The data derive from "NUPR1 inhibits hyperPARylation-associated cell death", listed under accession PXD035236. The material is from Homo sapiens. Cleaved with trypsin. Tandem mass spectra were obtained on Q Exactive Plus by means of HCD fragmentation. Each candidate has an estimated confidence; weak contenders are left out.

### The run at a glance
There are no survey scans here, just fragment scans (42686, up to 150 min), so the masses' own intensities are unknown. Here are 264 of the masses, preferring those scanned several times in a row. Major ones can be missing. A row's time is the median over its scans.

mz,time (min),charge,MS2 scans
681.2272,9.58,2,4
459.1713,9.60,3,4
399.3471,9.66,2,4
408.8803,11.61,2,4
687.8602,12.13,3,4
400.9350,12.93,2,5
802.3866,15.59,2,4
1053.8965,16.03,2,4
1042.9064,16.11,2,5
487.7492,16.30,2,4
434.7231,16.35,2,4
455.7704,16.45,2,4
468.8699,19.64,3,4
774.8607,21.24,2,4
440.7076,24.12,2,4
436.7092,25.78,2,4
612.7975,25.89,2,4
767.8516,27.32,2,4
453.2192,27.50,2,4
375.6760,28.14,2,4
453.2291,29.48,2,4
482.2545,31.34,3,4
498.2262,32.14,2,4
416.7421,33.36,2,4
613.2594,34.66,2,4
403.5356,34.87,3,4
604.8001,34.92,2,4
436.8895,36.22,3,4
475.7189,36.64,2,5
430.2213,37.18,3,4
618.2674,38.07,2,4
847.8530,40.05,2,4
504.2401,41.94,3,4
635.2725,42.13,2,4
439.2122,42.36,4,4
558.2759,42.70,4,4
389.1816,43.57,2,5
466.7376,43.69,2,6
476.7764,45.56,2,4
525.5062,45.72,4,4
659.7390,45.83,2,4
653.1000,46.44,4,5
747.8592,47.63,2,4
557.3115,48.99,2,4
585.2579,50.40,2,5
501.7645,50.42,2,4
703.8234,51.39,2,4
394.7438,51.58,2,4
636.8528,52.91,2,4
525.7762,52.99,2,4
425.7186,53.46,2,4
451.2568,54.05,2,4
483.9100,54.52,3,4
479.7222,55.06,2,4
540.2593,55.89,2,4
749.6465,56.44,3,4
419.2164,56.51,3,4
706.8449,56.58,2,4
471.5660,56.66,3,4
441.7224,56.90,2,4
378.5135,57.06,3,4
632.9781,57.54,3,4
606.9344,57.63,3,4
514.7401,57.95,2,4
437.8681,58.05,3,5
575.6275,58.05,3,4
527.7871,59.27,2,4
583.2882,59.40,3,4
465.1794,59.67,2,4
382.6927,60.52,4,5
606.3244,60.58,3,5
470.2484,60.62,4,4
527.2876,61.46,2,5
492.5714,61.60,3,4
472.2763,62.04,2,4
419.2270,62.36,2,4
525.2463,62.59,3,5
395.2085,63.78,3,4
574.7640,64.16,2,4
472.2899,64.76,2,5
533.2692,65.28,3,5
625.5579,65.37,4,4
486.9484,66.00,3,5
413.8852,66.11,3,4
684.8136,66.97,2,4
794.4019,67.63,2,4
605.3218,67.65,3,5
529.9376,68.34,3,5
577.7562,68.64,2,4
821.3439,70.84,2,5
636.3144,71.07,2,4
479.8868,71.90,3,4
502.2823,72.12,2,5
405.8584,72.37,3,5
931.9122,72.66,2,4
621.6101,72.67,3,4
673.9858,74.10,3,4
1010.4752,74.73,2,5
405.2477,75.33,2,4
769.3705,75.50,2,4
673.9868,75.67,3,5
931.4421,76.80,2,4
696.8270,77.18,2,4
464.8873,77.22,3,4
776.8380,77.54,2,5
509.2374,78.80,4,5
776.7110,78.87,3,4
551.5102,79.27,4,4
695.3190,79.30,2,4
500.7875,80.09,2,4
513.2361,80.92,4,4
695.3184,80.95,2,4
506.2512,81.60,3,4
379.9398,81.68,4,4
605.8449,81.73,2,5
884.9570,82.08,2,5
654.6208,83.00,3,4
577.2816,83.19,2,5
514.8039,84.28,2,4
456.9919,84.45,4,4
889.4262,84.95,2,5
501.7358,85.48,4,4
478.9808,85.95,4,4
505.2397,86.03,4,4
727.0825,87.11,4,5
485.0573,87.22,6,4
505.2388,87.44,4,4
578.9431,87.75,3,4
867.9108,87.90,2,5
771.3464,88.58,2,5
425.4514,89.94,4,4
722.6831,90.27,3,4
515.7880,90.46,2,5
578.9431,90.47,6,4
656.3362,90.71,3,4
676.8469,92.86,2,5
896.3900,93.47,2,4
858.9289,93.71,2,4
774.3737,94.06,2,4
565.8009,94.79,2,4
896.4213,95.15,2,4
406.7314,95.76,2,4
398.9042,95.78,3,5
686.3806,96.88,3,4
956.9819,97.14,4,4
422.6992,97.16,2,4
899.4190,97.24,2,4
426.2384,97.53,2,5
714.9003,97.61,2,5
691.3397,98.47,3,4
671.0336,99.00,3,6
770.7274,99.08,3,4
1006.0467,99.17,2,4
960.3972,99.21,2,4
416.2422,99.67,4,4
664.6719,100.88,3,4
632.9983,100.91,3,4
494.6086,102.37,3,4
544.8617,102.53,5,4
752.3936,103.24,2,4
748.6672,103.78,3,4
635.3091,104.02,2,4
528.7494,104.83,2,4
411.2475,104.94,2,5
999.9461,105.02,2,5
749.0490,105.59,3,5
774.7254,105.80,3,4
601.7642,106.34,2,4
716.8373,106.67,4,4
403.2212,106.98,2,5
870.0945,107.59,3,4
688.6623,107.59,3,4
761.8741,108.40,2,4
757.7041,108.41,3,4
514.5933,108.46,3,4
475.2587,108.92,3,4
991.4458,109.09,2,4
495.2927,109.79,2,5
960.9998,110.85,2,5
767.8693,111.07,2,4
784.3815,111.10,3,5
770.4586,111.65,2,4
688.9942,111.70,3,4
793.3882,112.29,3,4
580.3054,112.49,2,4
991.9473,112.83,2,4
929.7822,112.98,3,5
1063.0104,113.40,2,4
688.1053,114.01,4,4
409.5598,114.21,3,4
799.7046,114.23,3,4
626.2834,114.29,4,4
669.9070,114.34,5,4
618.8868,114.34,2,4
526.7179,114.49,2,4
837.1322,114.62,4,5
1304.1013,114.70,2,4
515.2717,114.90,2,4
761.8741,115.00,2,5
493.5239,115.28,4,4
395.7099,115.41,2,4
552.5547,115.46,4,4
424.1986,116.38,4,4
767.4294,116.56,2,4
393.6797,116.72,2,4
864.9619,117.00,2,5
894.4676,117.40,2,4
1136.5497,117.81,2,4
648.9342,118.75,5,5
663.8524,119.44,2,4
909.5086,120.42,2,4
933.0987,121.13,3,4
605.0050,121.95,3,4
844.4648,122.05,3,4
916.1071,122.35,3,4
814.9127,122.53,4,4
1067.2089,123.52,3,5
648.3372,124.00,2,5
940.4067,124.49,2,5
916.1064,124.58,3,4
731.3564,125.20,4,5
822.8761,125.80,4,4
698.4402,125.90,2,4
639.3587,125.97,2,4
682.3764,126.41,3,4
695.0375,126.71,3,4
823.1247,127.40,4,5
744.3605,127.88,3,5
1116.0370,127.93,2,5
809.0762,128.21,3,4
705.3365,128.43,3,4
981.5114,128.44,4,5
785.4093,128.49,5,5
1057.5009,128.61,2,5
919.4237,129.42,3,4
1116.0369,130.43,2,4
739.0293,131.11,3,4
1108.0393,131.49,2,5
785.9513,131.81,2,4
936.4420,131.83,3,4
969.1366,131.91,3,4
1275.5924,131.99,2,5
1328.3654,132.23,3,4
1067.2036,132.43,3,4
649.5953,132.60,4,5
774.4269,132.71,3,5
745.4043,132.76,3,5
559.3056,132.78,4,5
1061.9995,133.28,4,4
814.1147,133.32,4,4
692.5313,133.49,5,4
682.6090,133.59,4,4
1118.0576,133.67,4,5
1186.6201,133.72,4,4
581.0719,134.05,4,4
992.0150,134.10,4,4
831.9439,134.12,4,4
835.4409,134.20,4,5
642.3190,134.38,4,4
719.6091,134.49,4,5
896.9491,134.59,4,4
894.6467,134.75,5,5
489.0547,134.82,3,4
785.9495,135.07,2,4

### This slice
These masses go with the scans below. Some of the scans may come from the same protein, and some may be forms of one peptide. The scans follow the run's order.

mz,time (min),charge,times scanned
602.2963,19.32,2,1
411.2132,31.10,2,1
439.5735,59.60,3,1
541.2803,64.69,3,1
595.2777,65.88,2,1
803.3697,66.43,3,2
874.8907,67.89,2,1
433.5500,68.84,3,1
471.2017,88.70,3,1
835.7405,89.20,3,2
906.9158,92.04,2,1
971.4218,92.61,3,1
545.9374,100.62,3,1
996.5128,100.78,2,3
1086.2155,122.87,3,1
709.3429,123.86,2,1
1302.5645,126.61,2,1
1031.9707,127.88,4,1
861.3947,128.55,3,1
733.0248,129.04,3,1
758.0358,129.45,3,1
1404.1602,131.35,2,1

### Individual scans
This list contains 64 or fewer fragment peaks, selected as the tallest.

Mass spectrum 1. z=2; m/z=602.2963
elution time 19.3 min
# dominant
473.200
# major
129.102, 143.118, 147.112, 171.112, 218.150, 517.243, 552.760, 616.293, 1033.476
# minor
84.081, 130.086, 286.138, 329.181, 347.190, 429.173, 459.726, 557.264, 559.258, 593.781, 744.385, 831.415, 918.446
Putative peptide: VADSSKGPDEAK (0.99)
Source protein: Heterogeneous nuclear ribonucleoprotein Q (SYNCRIP, O60506)
Fragment ions: 129.102 -> y1-H2O, 616.293 -> y6, 552.760 -> y11^2, 143.118 -> a2, 218.150 -> y2, 171.112 -> b2, 147.112 -> y1, 517.243 -> y10^2, 1033.476 -> y10, 918.446 -> y9, 744.385 -> y7, 831.415 -> y8, 459.726 -> y9^2, 286.138 -> b3, 84.081 -> imm(K-NH3), 130.086 -> y1-NH3, 593.781 -> p-NH3^2, 347.190 -> y3, 329.181 -> y3-H2O

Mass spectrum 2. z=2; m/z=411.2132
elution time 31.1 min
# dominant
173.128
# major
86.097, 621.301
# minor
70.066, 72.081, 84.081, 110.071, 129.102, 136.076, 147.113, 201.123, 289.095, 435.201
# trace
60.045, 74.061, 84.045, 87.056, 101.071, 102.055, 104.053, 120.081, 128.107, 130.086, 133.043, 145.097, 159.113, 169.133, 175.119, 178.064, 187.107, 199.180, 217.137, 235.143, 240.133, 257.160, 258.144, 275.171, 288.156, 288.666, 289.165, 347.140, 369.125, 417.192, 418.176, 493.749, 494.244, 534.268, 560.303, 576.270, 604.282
Putative peptide: SISVC[Carbamidomethyl]QK (0.99)
Source protein: Protein regulator of cytokinesis 1 (PRC1, O43663)
Fragment ions: 173.128 -> a2, 621.301 -> y5, 86.097 -> imm(L/I), 435.201 -> y3, 201.123 -> b2, 72.081 -> imm(V), 129.102 -> y1-H2O, 84.081 -> imm(K-NH3), 289.095 -> internal-C[Carbamidomethyl]Q, 147.113 -> y1, 275.171 -> y2, 534.268 -> y4, 84.045 -> imm(Q-NH3), 133.043 -> imm(C(cam)), 101.071 -> imm(Q), 187.107 -> internal-SV, 60.045 -> a1, 258.144 -> y2-NH3, 130.086 -> y1-NH3, 347.140 -> internal-SVC[Carbamidomethyl], 159.113 -> internal-SV-CO, 418.176 -> y3-NH3, 257.160 -> y2-H2O, 417.192 -> y3-H2O, 288.156 -> b3

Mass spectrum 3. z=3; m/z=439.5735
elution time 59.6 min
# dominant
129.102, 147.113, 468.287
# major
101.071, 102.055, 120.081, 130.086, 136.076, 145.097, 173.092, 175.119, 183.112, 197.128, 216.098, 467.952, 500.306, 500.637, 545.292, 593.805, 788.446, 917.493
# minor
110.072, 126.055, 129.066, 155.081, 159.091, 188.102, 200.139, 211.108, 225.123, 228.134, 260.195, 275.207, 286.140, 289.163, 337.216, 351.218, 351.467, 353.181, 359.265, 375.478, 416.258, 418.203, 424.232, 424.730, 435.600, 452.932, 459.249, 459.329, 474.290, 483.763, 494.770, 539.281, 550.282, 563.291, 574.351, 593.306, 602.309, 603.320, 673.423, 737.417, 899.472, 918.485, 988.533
Putative peptide: LNTAEDAKDVIK (0.99)
Source protein: Ran GTPase-activating protein 1 (RANGAP1, P46060)
Fragment ions: 129.102 -> y1-H2O, 147.113 -> y1, 593.805 -> y11-NH3^2, 545.292 -> y10^2, 130.086 -> y1-NH3, 917.493 -> y8, 788.446 -> y7, 102.055 -> imm(E), 228.134 -> b2, 494.770 -> y9^2, 337.216 -> y6^2, 260.195 -> y2, 211.108 -> b2-NH3, 988.533 -> y9, 593.306 -> y11-H2O^2, 200.139 -> a2, 474.290 -> y4, 673.423 -> y6, 602.309 -> y11^2, 459.249 -> y8^2, 359.265 -> y3, 899.472 -> y8-H2O

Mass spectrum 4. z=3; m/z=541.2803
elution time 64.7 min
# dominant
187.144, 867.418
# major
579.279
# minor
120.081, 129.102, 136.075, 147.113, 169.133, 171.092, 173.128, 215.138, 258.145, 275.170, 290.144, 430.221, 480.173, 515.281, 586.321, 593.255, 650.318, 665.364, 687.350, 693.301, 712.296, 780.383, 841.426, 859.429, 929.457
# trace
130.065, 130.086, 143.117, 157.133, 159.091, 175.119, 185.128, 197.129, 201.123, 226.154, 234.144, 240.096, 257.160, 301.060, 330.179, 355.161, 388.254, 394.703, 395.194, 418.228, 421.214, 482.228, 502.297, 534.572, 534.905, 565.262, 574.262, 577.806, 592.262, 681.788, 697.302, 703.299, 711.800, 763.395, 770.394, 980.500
Putative peptide: [Carbamidomethyl]-MQKEITALAPSTM[Oxidation]K (0.30); else MQK[Carbamidomethyl]EITALAPSTM[Oxidation]K (0.25); else MQKE[Carbamidomethyl]ITALAPSTM[Oxidation]K (0.10); else M[Carbamidomethyl]QKEITALAPSTM[Oxidation]K (0.10)
Source protein: Actin, cytoplasmic 1 (ACTB, P60709) (or a close relative), if the peptide is right
Fragment ions (top candidate): 579.279 -> y5, 290.144 -> y5^2, 515.281 -> y5-CH4SO, 129.102 -> y1-H2O, 859.429 -> b7, 650.318 -> y6, 258.145 -> y5-CH4SO^2, 841.426 -> b7-H2O, 586.321 -> y6-CH4SO, 147.113 -> y1, 687.350 -> b5, 430.221 -> b7^2, 574.262 -> b4, 482.228 -> y4, 130.086 -> y1-NH3, 395.194 -> y3, 770.394 -> b6-H2O, 763.395 -> y7, 421.214 -> b7-H2O^2, 394.703 -> b6^2, 418.228 -> y4-CH4SO

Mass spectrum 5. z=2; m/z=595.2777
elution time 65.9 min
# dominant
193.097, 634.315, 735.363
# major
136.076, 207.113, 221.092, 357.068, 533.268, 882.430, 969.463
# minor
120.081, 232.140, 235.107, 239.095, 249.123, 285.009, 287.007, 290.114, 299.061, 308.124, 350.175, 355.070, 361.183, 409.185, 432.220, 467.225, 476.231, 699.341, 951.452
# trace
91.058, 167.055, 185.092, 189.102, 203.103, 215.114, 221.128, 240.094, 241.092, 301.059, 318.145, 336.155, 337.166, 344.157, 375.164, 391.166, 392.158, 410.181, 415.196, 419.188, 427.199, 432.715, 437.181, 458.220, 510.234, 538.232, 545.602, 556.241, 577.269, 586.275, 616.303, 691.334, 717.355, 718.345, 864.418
Putative peptide: unassigned

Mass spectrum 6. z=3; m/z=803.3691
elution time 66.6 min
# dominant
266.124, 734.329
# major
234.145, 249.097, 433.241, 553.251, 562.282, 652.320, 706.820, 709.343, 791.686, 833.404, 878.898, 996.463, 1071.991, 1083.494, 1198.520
Putative peptide: HQGVMVGMGQK[Carbamidomethyl]DSYVGDEAQSK (0.55); else HQGVMVGM[Carbamidomethyl]GQKDSYVGDEAQSK (0.15)
Source protein: Actin, cytoplasmic 1 (ACTB, P60709) (or a close relative), if the peptide is right
Fragment ions (top candidate): 266.124 -> b2, 734.329 -> y7, 833.404 -> y8, 234.145 -> y2, 249.097 -> b2-NH3, 1198.520 -> y11, 1071.991 -> y20^2, 433.241 -> y4, 709.343 -> b7, 996.463 -> y9, 1083.494 -> y10, 652.320 -> b6, 562.282 -> y5, 553.251 -> b5, 878.898 -> y16^2, 706.820 -> b13^2

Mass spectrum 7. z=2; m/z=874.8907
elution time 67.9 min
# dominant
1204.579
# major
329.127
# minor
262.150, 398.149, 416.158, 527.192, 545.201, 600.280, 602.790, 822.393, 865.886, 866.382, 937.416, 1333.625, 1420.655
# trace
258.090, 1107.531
Putative peptide: C[Carbamidomethyl]PASEPGLDATTASESR (0.99)
Source protein: Inverted formin-2 (INF2, Q27J81)
Fragment ions: 1204.579 -> y12, 329.127 -> b3, 545.201 -> b5, 527.192 -> b5-H2O, 1420.655 -> y14, 602.790 -> y12^2, 866.382 -> p-NH3^2, 416.158 -> b4, 937.416 -> y9, 822.393 -> y8, 1333.625 -> y13, 398.149 -> b4-H2O, 865.886 -> p-H2O^2, 262.150 -> y2, 1107.531 -> y11, 258.090 -> b2

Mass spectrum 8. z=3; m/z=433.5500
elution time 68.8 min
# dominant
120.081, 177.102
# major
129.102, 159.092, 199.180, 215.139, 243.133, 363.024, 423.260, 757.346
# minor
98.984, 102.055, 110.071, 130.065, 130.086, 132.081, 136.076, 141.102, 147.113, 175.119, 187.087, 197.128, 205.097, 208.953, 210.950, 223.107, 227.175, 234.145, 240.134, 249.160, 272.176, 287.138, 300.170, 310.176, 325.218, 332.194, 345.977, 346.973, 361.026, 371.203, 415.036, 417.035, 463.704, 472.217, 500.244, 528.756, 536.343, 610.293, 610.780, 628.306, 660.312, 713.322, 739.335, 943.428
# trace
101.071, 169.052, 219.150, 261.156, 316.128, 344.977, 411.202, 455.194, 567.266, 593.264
Putative peptide: IELWEQEHSK (0.99)
Source protein: Protein regulator of cytokinesis 1 (PRC1, O43663)
Fragment ions: 177.102 -> y3-H2O^2, 215.139 -> a2, 159.092 -> imm(W), 129.102 -> y1-H2O, 757.346 -> y6, 243.133 -> b2, 943.428 -> y7, 147.113 -> y1, 463.704 -> y7-NH3^2, 628.306 -> y5, 472.217 -> y7^2, 110.071 -> imm(H), 371.203 -> y3, 739.335 -> y6-H2O, 102.055 -> imm(E), 234.145 -> y2, 130.086 -> y1-NH3, 500.244 -> y4, 528.756 -> y8^2, 610.293 -> y5-H2O, 101.071 -> imm(Q)

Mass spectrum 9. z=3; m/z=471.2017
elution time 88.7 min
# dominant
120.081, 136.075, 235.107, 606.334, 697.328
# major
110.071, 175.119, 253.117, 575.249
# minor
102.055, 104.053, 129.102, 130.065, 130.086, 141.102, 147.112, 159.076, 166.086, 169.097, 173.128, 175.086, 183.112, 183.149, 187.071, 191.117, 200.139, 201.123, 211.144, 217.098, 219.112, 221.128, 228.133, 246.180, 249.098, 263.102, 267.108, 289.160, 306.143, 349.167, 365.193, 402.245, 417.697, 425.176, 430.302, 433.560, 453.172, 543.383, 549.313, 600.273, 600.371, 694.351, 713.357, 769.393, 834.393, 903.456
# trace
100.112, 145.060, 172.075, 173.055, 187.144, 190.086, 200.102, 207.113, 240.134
Putative peptide: DFGEEHPFYDR (0.99)
Source protein: U3 small nucleolar RNA-associated protein 25 homolog (UTP25, Q68CQ4)
Fragment ions: 235.107 -> a2, 136.075 -> imm(Y), 697.328 -> y5, 120.081 -> imm(F), 110.071 -> imm(H), 175.119 -> y1, 575.249 -> y9^2, 453.172 -> internal-GEEH, 267.108 -> internal-EH, 600.273 -> y4, 417.697 -> y6^2, 249.098 -> internal-EH-H2O, 834.393 -> y6, 159.076 -> internal-GE-CO, 102.055 -> imm(E), 349.167 -> y5^2, 187.071 -> internal-GE, 263.102 -> b2

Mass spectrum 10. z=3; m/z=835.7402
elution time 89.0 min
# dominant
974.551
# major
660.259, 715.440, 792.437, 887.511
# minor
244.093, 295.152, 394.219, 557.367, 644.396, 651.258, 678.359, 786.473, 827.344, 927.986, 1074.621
Putative peptide: SSSSSSQPEHSAM[Oxidation]LVSTAASPSLIK (0.90)
Source protein: Lamina-associated polypeptide 2, isoform alpha (TMPO, P42166)
Fragment ions: 974.551 -> y10, 887.511 -> y9, 715.440 -> y7, 660.259 -> b13^2, 651.258 -> b7, 786.473 -> y8, 644.396 -> y6, 557.367 -> y5, 927.986 -> y18^2, 244.093 -> b3-H2O

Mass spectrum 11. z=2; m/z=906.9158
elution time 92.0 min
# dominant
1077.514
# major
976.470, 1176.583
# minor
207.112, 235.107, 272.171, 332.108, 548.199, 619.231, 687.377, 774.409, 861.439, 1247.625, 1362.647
Putative peptide: SFSEDAVTDSSGSGTLPR (0.99)
Source protein: Inverted formin-2 (INF2, Q27J81)
Fragment ions: 1077.514 -> y11, 1176.583 -> y12, 976.470 -> y10, 861.439 -> y9, 207.112 -> a2, 235.107 -> b2, 1247.625 -> y13, 619.231 -> b6-H2O, 272.171 -> y2, 1362.647 -> y14, 332.108 -> internal-SED, 548.199 -> b5-H2O, 774.409 -> y8, 687.377 -> y7

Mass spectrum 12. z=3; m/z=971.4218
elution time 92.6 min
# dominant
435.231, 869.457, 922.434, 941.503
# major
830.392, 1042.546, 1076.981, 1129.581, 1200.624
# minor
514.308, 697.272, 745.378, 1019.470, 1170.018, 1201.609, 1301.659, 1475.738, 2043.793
Putative peptide: NDQDTWDYTNPNLSGQGDPGSNPNKR + a sodium ion in place of a proton (+21.982 Da) (site open) (0.40)
Source protein: Heterogeneous nuclear ribonucleoprotein L (HNRNPL, P14866), if the peptide is right
Fragment ions: 869.457 -> y8, 435.231 -> y8^2, 1076.981 -> y20^2, 830.392 -> y16^2, 1170.018 -> y21^2, 2043.793 -> b18, 1019.470 -> y19^2, 514.308 -> y4

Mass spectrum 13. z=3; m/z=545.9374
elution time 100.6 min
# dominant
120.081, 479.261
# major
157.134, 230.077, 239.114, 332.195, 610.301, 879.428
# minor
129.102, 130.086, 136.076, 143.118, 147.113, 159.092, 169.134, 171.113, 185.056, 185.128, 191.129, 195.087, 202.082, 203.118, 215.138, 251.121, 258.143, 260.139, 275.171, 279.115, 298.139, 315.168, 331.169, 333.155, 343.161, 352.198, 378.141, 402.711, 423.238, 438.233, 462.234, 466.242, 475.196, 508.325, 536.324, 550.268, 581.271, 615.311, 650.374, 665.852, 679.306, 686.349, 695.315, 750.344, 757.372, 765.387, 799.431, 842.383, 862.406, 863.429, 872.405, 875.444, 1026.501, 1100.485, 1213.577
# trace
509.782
Putative peptide: AITHLNN[Deamidated]NFMFGQK (0.40); else AITHLNNN[Deamidated]FMFGQK (0.35); else AITHLN[Deamidated]NNFMFGQK (0.25)
Source protein: Heterogeneous nuclear ribonucleoprotein L (HNRNPL, P14866)
Fragment ions (top candidate): 120.081 -> imm(F), 479.261 -> y4, 157.134 -> a2, 610.301 -> y5, 230.077 -> internal-NN[Deamidated], 332.195 -> y3, 239.114 -> internal-TH, 879.428 -> b8, 757.372 -> y6, 129.102 -> y1-H2O, 352.198 -> internal-ITH, 251.121 -> internal-FM-CO, 147.113 -> y1, 185.128 -> b2, 1026.501 -> b9, 650.374 -> b6, 423.238 -> b4, 258.143 -> y2-NH3, 862.406 -> b8-NH3, 536.324 -> b5, 343.161 -> internal-LNN[Deamidated], 130.086 -> y1-NH3, 203.118 -> b4-H2O^2, 333.155 -> internal-FGQ, 462.234 -> y4-NH3, 765.387 -> b7, 466.242 -> internal-THLN, 202.082 -> internal-NN[Deamidated]-CO, 215.138 -> internal-IT, 279.115 -> internal-FM, 1100.485 -> y9, 1213.577 -> y10, 508.325 -> a5, 315.168 -> y3-NH3, 275.171 -> y2

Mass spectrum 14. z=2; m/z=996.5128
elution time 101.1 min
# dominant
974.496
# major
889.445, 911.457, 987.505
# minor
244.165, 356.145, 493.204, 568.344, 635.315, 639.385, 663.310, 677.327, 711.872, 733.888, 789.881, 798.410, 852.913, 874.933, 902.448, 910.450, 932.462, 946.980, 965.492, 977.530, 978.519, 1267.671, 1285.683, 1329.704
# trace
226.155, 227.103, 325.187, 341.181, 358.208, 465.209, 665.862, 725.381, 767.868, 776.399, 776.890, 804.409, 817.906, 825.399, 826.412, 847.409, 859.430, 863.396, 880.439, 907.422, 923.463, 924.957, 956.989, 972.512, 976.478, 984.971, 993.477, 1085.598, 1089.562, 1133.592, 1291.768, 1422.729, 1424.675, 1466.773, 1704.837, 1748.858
Putative peptide: VAPEEHPVLLTEAPLNPK with a potassium ion in place of a proton (+37.956 Da); the site is not settled (0.90)
Source protein: Actin, cytoplasmic 1 (ACTB, P60709) (or a close relative)
Fragment ions: 911.457 -> y16^2, 987.505 -> p-H2O^2, 663.310 -> b6, 874.933 -> b16^2, 1329.704 -> y12, 733.888 -> y13^2, 244.165 -> y2, 568.344 -> y5, 356.145 -> internal-PEE, 635.315 -> a6, 902.448 -> y16-H2O^2, 493.204 -> internal-PEEH, 798.410 -> y14^2, 677.327 -> b12^2, 639.385 -> y6, 946.980 -> y17^2, 972.512 -> b9, 907.422 -> y8, 226.155 -> y2-H2O, 1085.598 -> b10, 358.208 -> y3, 859.430 -> b8, 341.181 -> y3-NH3, 1133.592 -> y10, 1748.858 -> b16, 923.463 -> b17^2, 817.906 -> b15^2, 725.381 -> y13-NH3^2, 325.187 -> internal-PLN, 1424.675 -> b13, 1466.773 -> y13

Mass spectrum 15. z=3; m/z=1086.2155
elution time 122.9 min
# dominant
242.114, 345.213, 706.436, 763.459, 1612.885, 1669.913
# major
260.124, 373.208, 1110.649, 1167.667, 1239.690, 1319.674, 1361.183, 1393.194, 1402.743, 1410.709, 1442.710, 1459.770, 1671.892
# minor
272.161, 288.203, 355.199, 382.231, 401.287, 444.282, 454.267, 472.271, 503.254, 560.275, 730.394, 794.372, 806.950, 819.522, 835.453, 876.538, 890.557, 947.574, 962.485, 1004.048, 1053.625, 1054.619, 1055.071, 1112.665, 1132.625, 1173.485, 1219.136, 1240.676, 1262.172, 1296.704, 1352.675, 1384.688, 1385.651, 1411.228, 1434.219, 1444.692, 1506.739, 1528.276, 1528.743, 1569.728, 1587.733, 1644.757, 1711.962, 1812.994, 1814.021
Putative peptide: TTGIVM[Oxidation]DSGDGVTHTVPIYE[Carbamidomethyl]GYALPHAILR (0.45); else TTGIVM[Oxidation]DSGDGVTH[Carbamidomethyl]TVPIYEGYALPHAILR (0.15); else TTGIVM[Oxidation]DSGDGVTHTVPIYEGYALPH[Carbamidomethyl]AILR (0.10)
Source protein: Actin, cytoplasmic 1 (ACTB, P60709) (or a close relative), if the peptide is right
Fragment ions (top candidate): 706.436 -> y6, 1669.913 -> y14, 242.114 -> b3-H2O, 345.213 -> y6-NH3^2, 260.124 -> b3, 373.208 -> b4, 1110.649 -> y10, 1393.194 -> y25^2, 1442.710 -> y26^2, 1361.183 -> y25-CH4SO^2, 1319.674 -> y24^2, 1459.770 -> y12, 1262.172 -> y23^2, 835.453 -> y14^2, 890.557 -> y8, 819.522 -> y7, 472.271 -> b5, 1296.704 -> y11, 1587.733 -> b16, 1132.625 -> y20^2, 288.203 -> y2, 444.282 -> a5, 355.199 -> b4-H2O, 401.287 -> y3, 1053.625 -> y9, 454.267 -> b5-H2O, 794.372 -> b16^2, 560.275 -> internal-PIYE[Carbamidomethyl], 1434.219 -> y26-NH3^2, 1384.688 -> y25-NH3^2, 1004.048 -> y17^2, 730.394 -> y12^2, 272.161 -> internal-TGI, 1569.728 -> b16-H2O

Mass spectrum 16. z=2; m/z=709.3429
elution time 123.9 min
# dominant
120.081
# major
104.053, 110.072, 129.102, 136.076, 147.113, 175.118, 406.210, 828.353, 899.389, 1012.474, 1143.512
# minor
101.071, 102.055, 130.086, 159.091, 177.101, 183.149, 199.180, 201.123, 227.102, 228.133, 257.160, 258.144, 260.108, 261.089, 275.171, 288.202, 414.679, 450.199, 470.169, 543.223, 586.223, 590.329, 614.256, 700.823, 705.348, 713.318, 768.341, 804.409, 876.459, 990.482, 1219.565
Putative peptide: M[Oxidation]AVQD[Dehydrated]AVDALMQK (0.40)
Source protein: Ran GTPase-activating protein 1 (RANGAP1, P46060), if the peptide is right
Fragment ions: 129.102 -> y1-H2O, 828.353 -> b8, 1012.474 -> b10, 147.113 -> y1, 899.389 -> b9, 1143.512 -> b11, 104.053 -> imm(M), 406.210 -> y3, 101.071 -> imm(Q), 275.171 -> y2, 258.144 -> y2-NH3, 257.160 -> y2-H2O, 543.223 -> b5, 130.086 -> y1-NH3, 590.329 -> y5, 700.823 -> p-NH3^2, 614.256 -> b6, 713.318 -> b7, 228.133 -> internal-VQ

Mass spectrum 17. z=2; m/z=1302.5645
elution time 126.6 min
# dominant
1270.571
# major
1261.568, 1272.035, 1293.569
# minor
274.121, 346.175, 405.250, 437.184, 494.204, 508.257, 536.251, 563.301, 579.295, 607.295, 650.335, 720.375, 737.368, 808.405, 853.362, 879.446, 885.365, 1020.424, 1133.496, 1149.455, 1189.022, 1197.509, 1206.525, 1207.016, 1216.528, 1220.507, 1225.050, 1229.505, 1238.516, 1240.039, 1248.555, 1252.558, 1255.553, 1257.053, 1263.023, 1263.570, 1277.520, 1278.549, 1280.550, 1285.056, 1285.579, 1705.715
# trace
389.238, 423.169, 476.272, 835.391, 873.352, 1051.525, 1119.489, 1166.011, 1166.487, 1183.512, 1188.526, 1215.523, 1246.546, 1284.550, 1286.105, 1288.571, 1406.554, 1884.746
Putative peptide: LC[Carbamidomethyl]YVALDFEQEM[Oxidation]ATAASSSSLEK, carrying a potassium ion in place of a proton (+37.956 Da) at an undetermined site (0.90)
Source protein: Actin, cytoplasmic 1 (ACTB, P60709) (or a close relative)
Fragment ions: 1270.571 -> p-CH4SO^2, 1293.569 -> p-H2O^2, 437.184 -> b3, 274.121 -> b2, 737.368 -> y7, 607.295 -> b5, 808.405 -> y8, 879.446 -> y9, 1277.520 -> b10, 579.295 -> a5, 536.251 -> b4, 563.301 -> y5, 494.204 -> internal-C[Carbamidomethyl]YVA, 720.375 -> b6, 1149.455 -> b9, 650.335 -> y6, 508.257 -> a4, 1020.424 -> b8, 1051.525 -> y11, 1166.011 -> y21^2, 476.272 -> y4, 423.169 -> internal-C[Carbamidomethyl]YV, 1884.746 -> y17, 389.238 -> y3, 1406.554 -> b11, 873.352 -> b7

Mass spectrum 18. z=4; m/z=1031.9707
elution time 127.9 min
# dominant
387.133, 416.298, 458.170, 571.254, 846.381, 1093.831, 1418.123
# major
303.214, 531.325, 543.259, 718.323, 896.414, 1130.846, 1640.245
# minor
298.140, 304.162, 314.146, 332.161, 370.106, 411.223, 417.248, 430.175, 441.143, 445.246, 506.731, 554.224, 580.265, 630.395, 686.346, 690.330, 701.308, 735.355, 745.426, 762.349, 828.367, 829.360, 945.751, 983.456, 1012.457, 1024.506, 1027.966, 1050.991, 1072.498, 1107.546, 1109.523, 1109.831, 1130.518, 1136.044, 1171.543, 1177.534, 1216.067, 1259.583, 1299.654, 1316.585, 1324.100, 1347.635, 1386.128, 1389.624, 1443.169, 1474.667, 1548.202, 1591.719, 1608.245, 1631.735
Putative peptide: C[Carbamidomethyl]PEALFQPSFLGMESC[Carbamidomethyl]GIHETTFNSIM[Oxidation]KC[Trioxidation]DVDIRK (0.85)
Source protein: Actin, cytoplasmic 1 (ACTB, P60709) (or a close relative)
Fragment ions: 846.381 -> b7, 571.254 -> b5, 458.170 -> b4, 416.298 -> y3, 387.133 -> b3, 1418.123 -> y24^2, 1093.831 -> y28^3, 718.323 -> b6, 531.325 -> y4, 303.214 -> y2, 1640.245 -> y28^2, 896.414 -> y7, 543.259 -> a5, 1386.128 -> y24-CH4SO^2, 630.395 -> y5, 1259.583 -> y21^2, 1474.667 -> y25^2, 1324.100 -> y22^2, 1012.457 -> b9-H2O, 332.161 -> internal-PSF, 298.140 -> internal-PEA, 1171.543 -> y9, 1050.991 -> y17^2, 1177.534 -> b10, 690.330 -> a6, 745.426 -> y6, 1608.245 -> y28-CH4SO^2, 1389.624 -> y23^2, 1024.506 -> y8, 686.346 -> internal-PEALFQ, 445.246 -> internal-PSFL, 1136.044 -> y19^2, 411.223 -> internal-PEAL, 1548.202 -> y26^2, 983.456 -> y25^3, 829.360 -> b7-NH3, 1107.546 -> y9-CH4SO, 1631.735 -> y28-NH3^2, 1347.635 -> b12, 1591.719 -> y27^2, 945.751 -> y24^3, 1216.067 -> y20^2, 828.367 -> b7-H2O, 430.175 -> a4

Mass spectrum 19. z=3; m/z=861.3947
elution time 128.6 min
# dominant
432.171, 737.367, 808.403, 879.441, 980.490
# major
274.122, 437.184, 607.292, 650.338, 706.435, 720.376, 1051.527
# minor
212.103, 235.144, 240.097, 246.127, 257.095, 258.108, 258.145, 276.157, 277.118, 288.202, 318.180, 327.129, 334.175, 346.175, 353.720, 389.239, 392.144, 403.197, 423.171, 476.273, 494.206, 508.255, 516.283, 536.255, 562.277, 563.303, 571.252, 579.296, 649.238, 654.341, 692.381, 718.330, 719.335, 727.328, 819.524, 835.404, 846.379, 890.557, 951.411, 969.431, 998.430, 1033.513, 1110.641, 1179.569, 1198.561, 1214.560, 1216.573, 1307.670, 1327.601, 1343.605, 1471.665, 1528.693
Against scan 17, the neutral mass is about 21.95 Da lighter. The peaks in common include scan 17's y3, y4, y5, y6, y7, y8, y9 and y11.
Putative peptide: LC[Carbamidomethyl]YVALDFEQEM[Dioxidation]ATAASSSSLEK (0.90)
Source protein: Actin, cytoplasmic 1 (ACTB, P60709) (or a close relative)
Fragment ions: 808.403 -> y8, 879.441 -> y9, 737.367 -> y7, 980.490 -> y10, 274.122 -> b2, 437.184 -> b3, 1051.527 -> y11, 720.376 -> b6, 607.292 -> b5, 650.338 -> y6, 835.404 -> b7, 1214.560 -> y12, 536.255 -> b4, 563.303 -> y5, 258.108 -> internal-EQ, 1343.605 -> y13, 423.171 -> internal-C[Carbamidomethyl]YV, 494.206 -> internal-C[Carbamidomethyl]YVA, 476.273 -> y4, 389.239 -> y3, 692.381 -> a6, 579.296 -> a5, 1033.513 -> y11-H2O, 276.157 -> y2, 240.097 -> internal-EQ-H2O, 246.127 -> a2, 392.144 -> internal-DFE, 277.118 -> internal-FE, 334.175 -> internal-YVA, 258.145 -> y2-H2O, 727.328 -> y14-H2O^2, 1471.665 -> y14

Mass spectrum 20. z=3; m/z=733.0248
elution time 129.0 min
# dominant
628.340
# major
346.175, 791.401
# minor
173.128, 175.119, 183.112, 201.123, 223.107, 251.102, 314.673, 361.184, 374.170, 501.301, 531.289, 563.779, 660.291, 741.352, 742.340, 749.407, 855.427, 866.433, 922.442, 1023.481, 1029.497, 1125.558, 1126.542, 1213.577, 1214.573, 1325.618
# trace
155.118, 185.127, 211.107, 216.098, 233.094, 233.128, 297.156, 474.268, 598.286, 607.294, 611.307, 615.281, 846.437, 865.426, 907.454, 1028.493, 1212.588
Putative peptide: D[Dehydrated]LYANTVLSGGTTMYPGIADR (0.85)
Source protein: Actin, cytoplasmic 1 (ACTB, P60709) (or a close relative)
Fragment ions: 628.340 -> y6, 791.401 -> y7, 346.175 -> a3, 314.673 -> y6^2, 175.119 -> y1, 922.442 -> y8, 374.170 -> b3, 531.289 -> y5, 173.128 -> internal-TV-CO, 183.112 -> a2, 742.340 -> b7-NH3, 201.123 -> internal-TV, 1023.481 -> y9, 361.184 -> y3, 1325.618 -> y13, 741.352 -> b7-H2O, 855.427 -> b8-NH3, 660.291 -> b6, 611.307 -> y6-NH3, 216.098 -> internal-NT, 233.094 -> internal-TM, 474.268 -> y4, 185.127 -> internal-IA, 211.107 -> b2

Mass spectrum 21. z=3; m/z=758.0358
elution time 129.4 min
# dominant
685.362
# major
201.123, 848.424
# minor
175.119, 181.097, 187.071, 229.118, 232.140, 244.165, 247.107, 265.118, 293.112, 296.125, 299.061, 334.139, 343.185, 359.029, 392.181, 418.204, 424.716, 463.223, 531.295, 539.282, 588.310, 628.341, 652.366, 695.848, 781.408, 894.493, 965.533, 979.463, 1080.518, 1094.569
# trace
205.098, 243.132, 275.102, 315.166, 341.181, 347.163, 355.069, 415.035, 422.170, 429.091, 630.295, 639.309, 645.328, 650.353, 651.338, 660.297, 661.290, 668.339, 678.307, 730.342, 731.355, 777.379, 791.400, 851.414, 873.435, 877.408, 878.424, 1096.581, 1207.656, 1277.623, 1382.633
Putative peptide: DLYANTVLSGGTTMYPGIAD[Carbamidomethyl]R (0.75)
Source protein: Actin, cytoplasmic 1 (ACTB, P60709) (or a close relative), if the peptide is right
Fragment ions: 685.362 -> y6, 848.424 -> y7, 201.123 -> a2, 343.185 -> y6^2, 229.118 -> b2, 588.310 -> y5, 418.204 -> y3, 979.463 -> y8, 392.181 -> b3, 1080.518 -> y9, 175.119 -> y1, 424.716 -> y7^2, 463.223 -> b4, 660.297 -> b6-H2O, 347.163 -> y2, 873.435 -> b8-NH3, 668.339 -> y6-NH3, 678.307 -> b6, 777.379 -> b7, 1382.633 -> y13, 315.166 -> internal-NTV

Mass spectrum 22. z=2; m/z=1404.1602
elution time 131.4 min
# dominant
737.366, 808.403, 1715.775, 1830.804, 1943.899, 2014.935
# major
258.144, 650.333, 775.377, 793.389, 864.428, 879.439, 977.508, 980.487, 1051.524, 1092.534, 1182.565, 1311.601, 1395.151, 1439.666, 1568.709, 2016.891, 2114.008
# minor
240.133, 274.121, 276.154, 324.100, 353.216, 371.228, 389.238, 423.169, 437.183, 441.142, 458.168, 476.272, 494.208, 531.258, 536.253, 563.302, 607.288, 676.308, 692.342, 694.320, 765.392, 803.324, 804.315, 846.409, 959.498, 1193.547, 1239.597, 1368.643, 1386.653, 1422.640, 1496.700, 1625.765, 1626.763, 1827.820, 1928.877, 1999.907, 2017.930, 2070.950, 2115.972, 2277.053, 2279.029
Compared with scan 19, the neutral mass is about 225.14 Da heavier. Shared peaks include scan 19's y4, y5, y6, y7, y8, y9, y10 and y11.
Putative peptide: EKLC[Carbamidomethyl]YVALDFEQEMATAASSSSLEK (0.99)
Source protein: Actin, cytoplasmic 1 (ACTB, P60709) (or a close relative)
Fragment ions: 2014.935 -> y19, 1830.804 -> y17, 1715.775 -> y16, 737.366 -> y7, 808.403 -> y8, 1943.899 -> y18, 980.487 -> y10, 879.439 -> y9, 1051.524 -> y11, 1182.565 -> y12, 1395.151 -> p-H2O^2, 977.508 -> b8, 1092.534 -> b9, 793.389 -> b6, 650.333 -> y6, 864.428 -> b7, 1439.666 -> y14, 1568.709 -> y15, 2114.008 -> y20, 1311.601 -> y13, 258.144 -> b2, 775.377 -> b6-H2O, 437.183 -> internal-LC[Carbamidomethyl]Y, 371.228 -> b3, 476.272 -> y4, 846.409 -> b7-H2O, 1368.643 -> b11, 240.133 -> b2-H2O, 563.302 -> y5, 694.320 -> b5, 1239.597 -> b10, 676.308 -> b5-H2O, 423.169 -> internal-C[Carbamidomethyl]YV, 1422.640 -> y14-NH3, 2277.053 -> y21, 959.498 -> b8-H2O, 765.392 -> a6, 2070.950 -> b18, 531.258 -> b4, 274.121 -> internal-LC[Carbamidomethyl], 536.253 -> internal-LC[Carbamidomethyl]YV, 1496.700 -> b12, 494.208 -> internal-C[Carbamidomethyl]YVA, 1827.820 -> b15, 353.216 -> b3-H2O, 1999.907 -> b17, 276.154 -> y2, 1928.877 -> b16, 389.238 -> y3, 324.100 -> internal-C[Carbamidomethyl]Y

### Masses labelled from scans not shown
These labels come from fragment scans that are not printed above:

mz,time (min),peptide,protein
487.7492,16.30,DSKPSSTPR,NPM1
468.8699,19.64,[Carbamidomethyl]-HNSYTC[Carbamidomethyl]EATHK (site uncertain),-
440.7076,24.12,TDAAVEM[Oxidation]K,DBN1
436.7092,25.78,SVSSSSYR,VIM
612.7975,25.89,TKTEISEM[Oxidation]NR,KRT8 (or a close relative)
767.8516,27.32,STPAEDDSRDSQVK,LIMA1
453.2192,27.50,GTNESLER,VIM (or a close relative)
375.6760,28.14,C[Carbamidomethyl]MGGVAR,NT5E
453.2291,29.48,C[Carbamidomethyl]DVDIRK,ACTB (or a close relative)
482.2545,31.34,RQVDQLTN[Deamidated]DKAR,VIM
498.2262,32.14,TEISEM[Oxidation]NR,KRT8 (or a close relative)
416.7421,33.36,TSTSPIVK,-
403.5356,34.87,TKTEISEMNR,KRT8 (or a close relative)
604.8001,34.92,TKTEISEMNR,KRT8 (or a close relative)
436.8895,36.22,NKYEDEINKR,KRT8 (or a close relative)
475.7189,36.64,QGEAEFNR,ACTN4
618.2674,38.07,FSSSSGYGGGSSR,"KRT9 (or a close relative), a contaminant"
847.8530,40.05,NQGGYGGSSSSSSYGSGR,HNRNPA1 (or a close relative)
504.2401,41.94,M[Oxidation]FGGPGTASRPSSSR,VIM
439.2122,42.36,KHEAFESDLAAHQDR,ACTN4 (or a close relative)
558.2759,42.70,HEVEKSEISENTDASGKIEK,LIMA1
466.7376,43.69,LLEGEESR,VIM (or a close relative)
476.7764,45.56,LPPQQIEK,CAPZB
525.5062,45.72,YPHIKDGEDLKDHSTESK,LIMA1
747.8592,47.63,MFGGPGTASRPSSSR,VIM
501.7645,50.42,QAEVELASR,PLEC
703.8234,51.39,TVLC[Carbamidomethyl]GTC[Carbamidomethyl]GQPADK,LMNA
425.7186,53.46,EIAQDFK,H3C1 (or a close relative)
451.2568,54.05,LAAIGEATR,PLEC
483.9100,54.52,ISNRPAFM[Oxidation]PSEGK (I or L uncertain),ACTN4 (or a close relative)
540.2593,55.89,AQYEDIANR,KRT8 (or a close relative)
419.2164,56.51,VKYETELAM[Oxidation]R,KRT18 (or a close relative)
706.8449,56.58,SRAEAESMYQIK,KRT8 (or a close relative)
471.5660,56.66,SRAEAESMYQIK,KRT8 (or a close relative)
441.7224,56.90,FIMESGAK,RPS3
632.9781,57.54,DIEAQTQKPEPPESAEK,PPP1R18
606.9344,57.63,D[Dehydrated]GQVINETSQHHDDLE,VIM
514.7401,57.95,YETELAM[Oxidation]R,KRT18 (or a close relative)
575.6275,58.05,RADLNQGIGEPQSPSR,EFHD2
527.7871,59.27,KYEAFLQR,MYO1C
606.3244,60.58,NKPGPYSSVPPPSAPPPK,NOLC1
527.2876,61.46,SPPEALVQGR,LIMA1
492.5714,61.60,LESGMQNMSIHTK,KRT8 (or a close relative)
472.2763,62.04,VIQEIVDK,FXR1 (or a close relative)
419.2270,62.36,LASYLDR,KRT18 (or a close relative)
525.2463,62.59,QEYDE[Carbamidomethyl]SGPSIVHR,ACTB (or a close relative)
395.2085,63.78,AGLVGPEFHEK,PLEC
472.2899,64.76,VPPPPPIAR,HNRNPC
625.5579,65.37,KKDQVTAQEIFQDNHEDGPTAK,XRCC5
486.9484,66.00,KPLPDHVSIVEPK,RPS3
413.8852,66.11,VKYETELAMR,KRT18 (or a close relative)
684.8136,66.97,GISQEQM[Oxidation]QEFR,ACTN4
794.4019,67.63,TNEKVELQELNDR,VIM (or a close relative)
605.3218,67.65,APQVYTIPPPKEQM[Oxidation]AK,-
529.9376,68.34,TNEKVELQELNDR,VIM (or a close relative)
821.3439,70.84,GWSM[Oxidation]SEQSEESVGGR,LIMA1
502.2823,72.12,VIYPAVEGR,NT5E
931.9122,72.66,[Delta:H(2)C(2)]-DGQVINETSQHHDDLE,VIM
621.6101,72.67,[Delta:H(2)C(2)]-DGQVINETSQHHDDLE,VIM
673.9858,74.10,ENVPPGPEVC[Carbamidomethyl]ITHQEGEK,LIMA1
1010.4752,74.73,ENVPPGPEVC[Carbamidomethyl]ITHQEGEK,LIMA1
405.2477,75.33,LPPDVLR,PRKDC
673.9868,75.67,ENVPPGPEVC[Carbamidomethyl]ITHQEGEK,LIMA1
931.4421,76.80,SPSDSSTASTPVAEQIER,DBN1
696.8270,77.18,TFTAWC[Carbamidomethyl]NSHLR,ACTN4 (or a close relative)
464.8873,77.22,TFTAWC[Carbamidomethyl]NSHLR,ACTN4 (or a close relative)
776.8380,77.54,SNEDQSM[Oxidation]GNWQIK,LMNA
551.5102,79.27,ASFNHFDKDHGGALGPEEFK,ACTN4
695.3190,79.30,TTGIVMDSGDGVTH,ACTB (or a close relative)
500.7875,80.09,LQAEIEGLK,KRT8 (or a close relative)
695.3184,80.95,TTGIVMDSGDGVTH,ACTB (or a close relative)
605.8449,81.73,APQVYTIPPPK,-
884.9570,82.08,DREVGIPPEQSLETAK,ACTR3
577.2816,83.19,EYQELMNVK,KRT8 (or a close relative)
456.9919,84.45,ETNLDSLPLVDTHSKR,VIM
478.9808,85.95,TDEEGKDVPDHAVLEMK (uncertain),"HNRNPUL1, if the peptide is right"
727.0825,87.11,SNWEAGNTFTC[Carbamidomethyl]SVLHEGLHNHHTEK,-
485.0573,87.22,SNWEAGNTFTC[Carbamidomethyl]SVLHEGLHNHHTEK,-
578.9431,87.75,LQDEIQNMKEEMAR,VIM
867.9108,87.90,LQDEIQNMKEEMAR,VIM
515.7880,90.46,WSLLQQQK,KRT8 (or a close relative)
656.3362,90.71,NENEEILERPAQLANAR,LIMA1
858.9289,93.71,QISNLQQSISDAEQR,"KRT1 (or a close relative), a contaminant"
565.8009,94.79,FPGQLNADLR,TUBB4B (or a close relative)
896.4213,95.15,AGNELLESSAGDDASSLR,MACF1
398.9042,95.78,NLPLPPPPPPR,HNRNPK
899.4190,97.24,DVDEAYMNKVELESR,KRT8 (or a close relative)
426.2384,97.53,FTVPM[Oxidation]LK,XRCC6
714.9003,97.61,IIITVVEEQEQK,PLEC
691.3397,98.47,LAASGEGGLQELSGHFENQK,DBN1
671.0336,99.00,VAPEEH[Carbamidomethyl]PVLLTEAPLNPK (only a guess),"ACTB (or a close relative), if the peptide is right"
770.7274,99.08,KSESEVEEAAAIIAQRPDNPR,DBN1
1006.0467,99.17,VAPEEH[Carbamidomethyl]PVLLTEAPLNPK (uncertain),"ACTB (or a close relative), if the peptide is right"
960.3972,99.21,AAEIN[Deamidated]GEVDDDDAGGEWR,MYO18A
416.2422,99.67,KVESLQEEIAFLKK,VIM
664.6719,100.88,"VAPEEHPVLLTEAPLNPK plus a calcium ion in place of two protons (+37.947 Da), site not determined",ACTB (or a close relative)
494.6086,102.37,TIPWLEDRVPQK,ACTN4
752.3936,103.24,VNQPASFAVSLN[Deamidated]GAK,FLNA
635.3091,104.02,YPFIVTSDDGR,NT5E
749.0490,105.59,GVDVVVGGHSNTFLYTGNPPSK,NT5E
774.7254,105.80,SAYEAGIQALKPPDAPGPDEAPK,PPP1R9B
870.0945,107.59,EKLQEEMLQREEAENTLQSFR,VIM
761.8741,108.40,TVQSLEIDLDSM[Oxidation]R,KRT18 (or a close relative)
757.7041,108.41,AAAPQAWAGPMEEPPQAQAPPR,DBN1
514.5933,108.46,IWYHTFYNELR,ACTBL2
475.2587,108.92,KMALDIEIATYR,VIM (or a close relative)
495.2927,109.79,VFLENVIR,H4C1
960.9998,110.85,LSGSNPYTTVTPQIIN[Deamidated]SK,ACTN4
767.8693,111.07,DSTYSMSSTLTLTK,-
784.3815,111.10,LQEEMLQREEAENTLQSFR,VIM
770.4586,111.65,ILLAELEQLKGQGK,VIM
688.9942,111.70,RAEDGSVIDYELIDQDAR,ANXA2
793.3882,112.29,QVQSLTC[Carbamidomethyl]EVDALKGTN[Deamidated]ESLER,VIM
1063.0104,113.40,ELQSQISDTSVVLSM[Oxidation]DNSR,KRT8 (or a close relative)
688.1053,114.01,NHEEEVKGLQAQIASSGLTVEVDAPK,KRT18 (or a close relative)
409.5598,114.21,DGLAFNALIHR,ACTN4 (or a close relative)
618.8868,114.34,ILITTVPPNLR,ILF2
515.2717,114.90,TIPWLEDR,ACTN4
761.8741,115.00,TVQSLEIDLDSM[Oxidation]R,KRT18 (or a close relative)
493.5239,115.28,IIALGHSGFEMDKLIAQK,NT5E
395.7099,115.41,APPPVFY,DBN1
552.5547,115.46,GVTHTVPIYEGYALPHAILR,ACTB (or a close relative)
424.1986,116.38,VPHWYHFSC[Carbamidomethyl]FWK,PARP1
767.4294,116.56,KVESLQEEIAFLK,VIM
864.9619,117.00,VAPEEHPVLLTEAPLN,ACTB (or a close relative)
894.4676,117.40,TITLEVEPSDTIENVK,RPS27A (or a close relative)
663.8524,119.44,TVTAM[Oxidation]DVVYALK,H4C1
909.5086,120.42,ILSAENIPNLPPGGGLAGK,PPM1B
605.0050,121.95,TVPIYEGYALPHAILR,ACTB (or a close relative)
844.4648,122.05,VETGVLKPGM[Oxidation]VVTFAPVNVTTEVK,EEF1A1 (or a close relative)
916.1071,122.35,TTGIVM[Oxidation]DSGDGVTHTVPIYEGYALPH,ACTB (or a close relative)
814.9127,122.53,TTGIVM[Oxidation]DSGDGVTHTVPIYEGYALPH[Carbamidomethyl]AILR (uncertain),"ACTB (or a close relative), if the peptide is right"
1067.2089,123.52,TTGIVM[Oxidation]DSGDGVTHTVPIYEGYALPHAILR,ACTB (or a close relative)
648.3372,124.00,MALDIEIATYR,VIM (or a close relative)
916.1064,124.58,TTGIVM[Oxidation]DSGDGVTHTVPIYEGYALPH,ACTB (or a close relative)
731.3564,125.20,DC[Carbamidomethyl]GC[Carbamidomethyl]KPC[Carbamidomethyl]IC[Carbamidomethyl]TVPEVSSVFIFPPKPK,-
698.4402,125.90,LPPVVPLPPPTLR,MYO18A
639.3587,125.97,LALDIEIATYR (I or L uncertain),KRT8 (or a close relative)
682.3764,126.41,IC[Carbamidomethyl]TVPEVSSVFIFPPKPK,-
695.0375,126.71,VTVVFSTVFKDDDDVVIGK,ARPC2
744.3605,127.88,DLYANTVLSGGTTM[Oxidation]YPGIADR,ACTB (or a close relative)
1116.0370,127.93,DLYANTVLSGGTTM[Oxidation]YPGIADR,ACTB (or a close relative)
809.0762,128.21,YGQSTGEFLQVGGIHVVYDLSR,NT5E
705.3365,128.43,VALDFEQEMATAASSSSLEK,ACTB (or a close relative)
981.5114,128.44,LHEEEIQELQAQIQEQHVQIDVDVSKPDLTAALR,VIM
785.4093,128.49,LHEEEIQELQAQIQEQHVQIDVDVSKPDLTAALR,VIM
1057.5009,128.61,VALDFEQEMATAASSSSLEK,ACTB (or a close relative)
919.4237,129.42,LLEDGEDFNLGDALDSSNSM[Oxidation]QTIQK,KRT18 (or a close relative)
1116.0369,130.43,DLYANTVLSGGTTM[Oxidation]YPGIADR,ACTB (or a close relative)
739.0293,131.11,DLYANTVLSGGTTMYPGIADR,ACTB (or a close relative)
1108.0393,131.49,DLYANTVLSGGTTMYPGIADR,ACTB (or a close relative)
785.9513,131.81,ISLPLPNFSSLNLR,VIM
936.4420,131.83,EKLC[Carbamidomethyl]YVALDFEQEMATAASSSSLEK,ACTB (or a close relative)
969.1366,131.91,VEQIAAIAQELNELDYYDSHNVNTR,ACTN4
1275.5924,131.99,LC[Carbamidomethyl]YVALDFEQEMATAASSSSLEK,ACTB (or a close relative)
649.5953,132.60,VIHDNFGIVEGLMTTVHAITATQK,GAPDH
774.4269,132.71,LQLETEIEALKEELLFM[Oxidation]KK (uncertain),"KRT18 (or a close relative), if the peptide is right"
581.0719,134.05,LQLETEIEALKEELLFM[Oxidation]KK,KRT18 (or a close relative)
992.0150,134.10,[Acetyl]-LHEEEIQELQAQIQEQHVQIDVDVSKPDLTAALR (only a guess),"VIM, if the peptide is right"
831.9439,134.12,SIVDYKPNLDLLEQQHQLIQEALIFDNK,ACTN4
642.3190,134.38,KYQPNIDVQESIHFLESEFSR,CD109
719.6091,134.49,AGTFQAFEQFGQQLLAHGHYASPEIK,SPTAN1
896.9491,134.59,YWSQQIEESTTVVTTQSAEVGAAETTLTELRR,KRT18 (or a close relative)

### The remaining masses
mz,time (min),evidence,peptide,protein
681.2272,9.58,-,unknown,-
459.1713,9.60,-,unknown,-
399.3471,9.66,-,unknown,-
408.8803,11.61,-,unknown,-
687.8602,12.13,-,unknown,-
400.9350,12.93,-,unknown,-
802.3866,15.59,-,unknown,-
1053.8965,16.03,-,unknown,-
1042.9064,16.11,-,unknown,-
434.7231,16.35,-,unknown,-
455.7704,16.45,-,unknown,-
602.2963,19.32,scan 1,VADSSKGPDEAK,SYNCRIP
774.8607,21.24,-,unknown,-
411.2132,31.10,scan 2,SISVC[Carbamidomethyl]QK,PRC1
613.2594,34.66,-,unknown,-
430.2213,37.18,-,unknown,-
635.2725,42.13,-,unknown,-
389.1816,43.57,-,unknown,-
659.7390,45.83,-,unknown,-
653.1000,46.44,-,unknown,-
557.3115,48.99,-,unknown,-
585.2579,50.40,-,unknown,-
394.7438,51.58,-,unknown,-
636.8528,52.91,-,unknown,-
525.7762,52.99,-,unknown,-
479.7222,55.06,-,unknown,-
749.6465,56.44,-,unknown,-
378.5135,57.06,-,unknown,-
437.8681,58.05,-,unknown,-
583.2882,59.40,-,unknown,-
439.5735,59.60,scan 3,LNTAEDAKDVIK,RANGAP1
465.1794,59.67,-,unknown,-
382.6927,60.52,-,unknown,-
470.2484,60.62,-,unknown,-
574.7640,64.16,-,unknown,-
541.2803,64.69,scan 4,[Carbamidomethyl]-MQKEITALAPSTM[Oxidation]K (only a guess),"ACTB (or a close relative), if the peptide is right"
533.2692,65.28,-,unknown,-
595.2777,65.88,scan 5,unknown,-
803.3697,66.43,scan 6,HQGVMVGMGQK[Carbamidomethyl]DSYVGDEAQSK (uncertain),"ACTB (or a close relative), if the peptide is right"
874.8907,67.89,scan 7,C[Carbamidomethyl]PASEPGLDATTASESR,INF2
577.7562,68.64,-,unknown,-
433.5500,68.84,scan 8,IELWEQEHSK,PRC1
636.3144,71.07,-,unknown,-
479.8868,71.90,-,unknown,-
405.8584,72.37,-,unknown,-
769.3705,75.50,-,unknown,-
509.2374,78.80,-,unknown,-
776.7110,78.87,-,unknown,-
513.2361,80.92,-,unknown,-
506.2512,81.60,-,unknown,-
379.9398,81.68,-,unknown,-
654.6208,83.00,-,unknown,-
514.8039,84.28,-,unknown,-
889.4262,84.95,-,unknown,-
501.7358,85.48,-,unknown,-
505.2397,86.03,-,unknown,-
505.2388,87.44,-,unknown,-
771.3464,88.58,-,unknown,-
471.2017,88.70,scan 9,DFGEEHPFYDR,UTP25
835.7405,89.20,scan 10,SSSSSSQPEHSAM[Oxidation]LVSTAASPSLIK,TMPO
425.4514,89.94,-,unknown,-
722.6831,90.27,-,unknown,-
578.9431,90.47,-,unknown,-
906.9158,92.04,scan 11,SFSEDAVTDSSGSGTLPR,INF2
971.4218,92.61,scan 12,"NDQDTWDYTNPNLSGQGDPGSNPNKR, carrying a sodium ion in place of a proton (+21.982 Da) at an undetermined site (only a guess)","HNRNPL, if the peptide is right"
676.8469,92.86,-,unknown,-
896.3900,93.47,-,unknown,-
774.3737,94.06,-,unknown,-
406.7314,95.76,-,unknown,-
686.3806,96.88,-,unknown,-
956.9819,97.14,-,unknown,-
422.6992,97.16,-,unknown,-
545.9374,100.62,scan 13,AITHLNN[Deamidated]NFMFGQK (site uncertain),HNRNPL
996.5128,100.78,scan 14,VAPEEHPVLLTEAPLNPK with a potassium ion in place of a proton (+37.956 Da); the site is not settled,ACTB (or a close relative)
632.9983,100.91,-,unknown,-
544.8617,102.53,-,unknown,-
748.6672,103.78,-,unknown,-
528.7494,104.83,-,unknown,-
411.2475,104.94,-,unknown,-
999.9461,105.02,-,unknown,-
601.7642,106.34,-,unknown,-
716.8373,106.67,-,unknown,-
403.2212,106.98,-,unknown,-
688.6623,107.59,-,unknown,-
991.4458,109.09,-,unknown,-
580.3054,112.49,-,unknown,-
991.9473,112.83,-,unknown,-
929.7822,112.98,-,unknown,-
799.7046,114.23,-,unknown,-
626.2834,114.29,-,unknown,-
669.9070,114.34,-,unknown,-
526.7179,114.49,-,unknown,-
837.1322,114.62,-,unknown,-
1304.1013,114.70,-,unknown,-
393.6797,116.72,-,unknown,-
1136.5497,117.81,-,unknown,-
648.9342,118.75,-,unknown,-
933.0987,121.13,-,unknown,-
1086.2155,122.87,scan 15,TTGIVM[Oxidation]DSGDGVTHTVPIYE[Carbamidomethyl]GYALPHAILR (only a guess),"ACTB (or a close relative), if the peptide is right"
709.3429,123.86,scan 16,M[Oxidation]AVQD[Dehydrated]AVDALMQK (only a guess),"RANGAP1, if the peptide is right"
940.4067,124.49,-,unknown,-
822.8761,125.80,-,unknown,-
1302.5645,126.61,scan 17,LC[Carbamidomethyl]YVALDFEQEM[Oxidation]ATAASSSSLEK with a potassium ion in place of a proton (+37.956 Da) (unlocalised),ACTB (or a close relative)
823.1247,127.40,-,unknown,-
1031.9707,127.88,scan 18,C[Carbamidomethyl]PEALFQPSFLGMESC[Carbamidomethyl]GIHETTFNSIM[Oxidation]KC[Trioxidation]DVDIRK,ACTB (or a close relative)
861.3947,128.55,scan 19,LC[Carbamidomethyl]YVALDFEQEM[Dioxidation]ATAASSSSLEK,ACTB (or a close relative)
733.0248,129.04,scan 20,D[Dehydrated]LYANTVLSGGTTMYPGIADR,ACTB (or a close relative)
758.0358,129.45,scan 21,DLYANTVLSGGTTMYPGIAD[Carbamidomethyl]R (uncertain),"ACTB (or a close relative), if the peptide is right"
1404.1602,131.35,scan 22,EKLC[Carbamidomethyl]YVALDFEQEMATAASSSSLEK,ACTB (or a close relative)
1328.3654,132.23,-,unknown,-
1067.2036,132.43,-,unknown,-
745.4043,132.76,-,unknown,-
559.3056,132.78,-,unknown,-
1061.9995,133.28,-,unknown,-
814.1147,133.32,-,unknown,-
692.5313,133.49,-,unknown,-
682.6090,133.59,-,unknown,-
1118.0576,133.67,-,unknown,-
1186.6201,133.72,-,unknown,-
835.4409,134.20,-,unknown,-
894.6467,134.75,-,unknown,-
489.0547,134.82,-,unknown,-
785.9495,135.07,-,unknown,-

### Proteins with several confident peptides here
- Scans 2 and 8: 2 peptides of Protein regulator of cytokinesis 1 (PRC1, O43663). These scans cover residues 68-74 and 410-419 of its 620 residues.
- Scans 7 and 11: 2 peptides of Inverted formin-2 (INF2, Q27J81). These scans cover residues 1029-1045 and 1192-1209 of its 1249 residues.
- Scans 14, 17, 18, 19, 20 and 22: 5 peptides of Actin, cytoplasmic 1 (ACTB, P60709). These scans cover residues 96-113, 214-238 and 257-312 of its 375 residues. Each could also come from a close relative. Scans 4, 6, 15 and 21 may belong here too.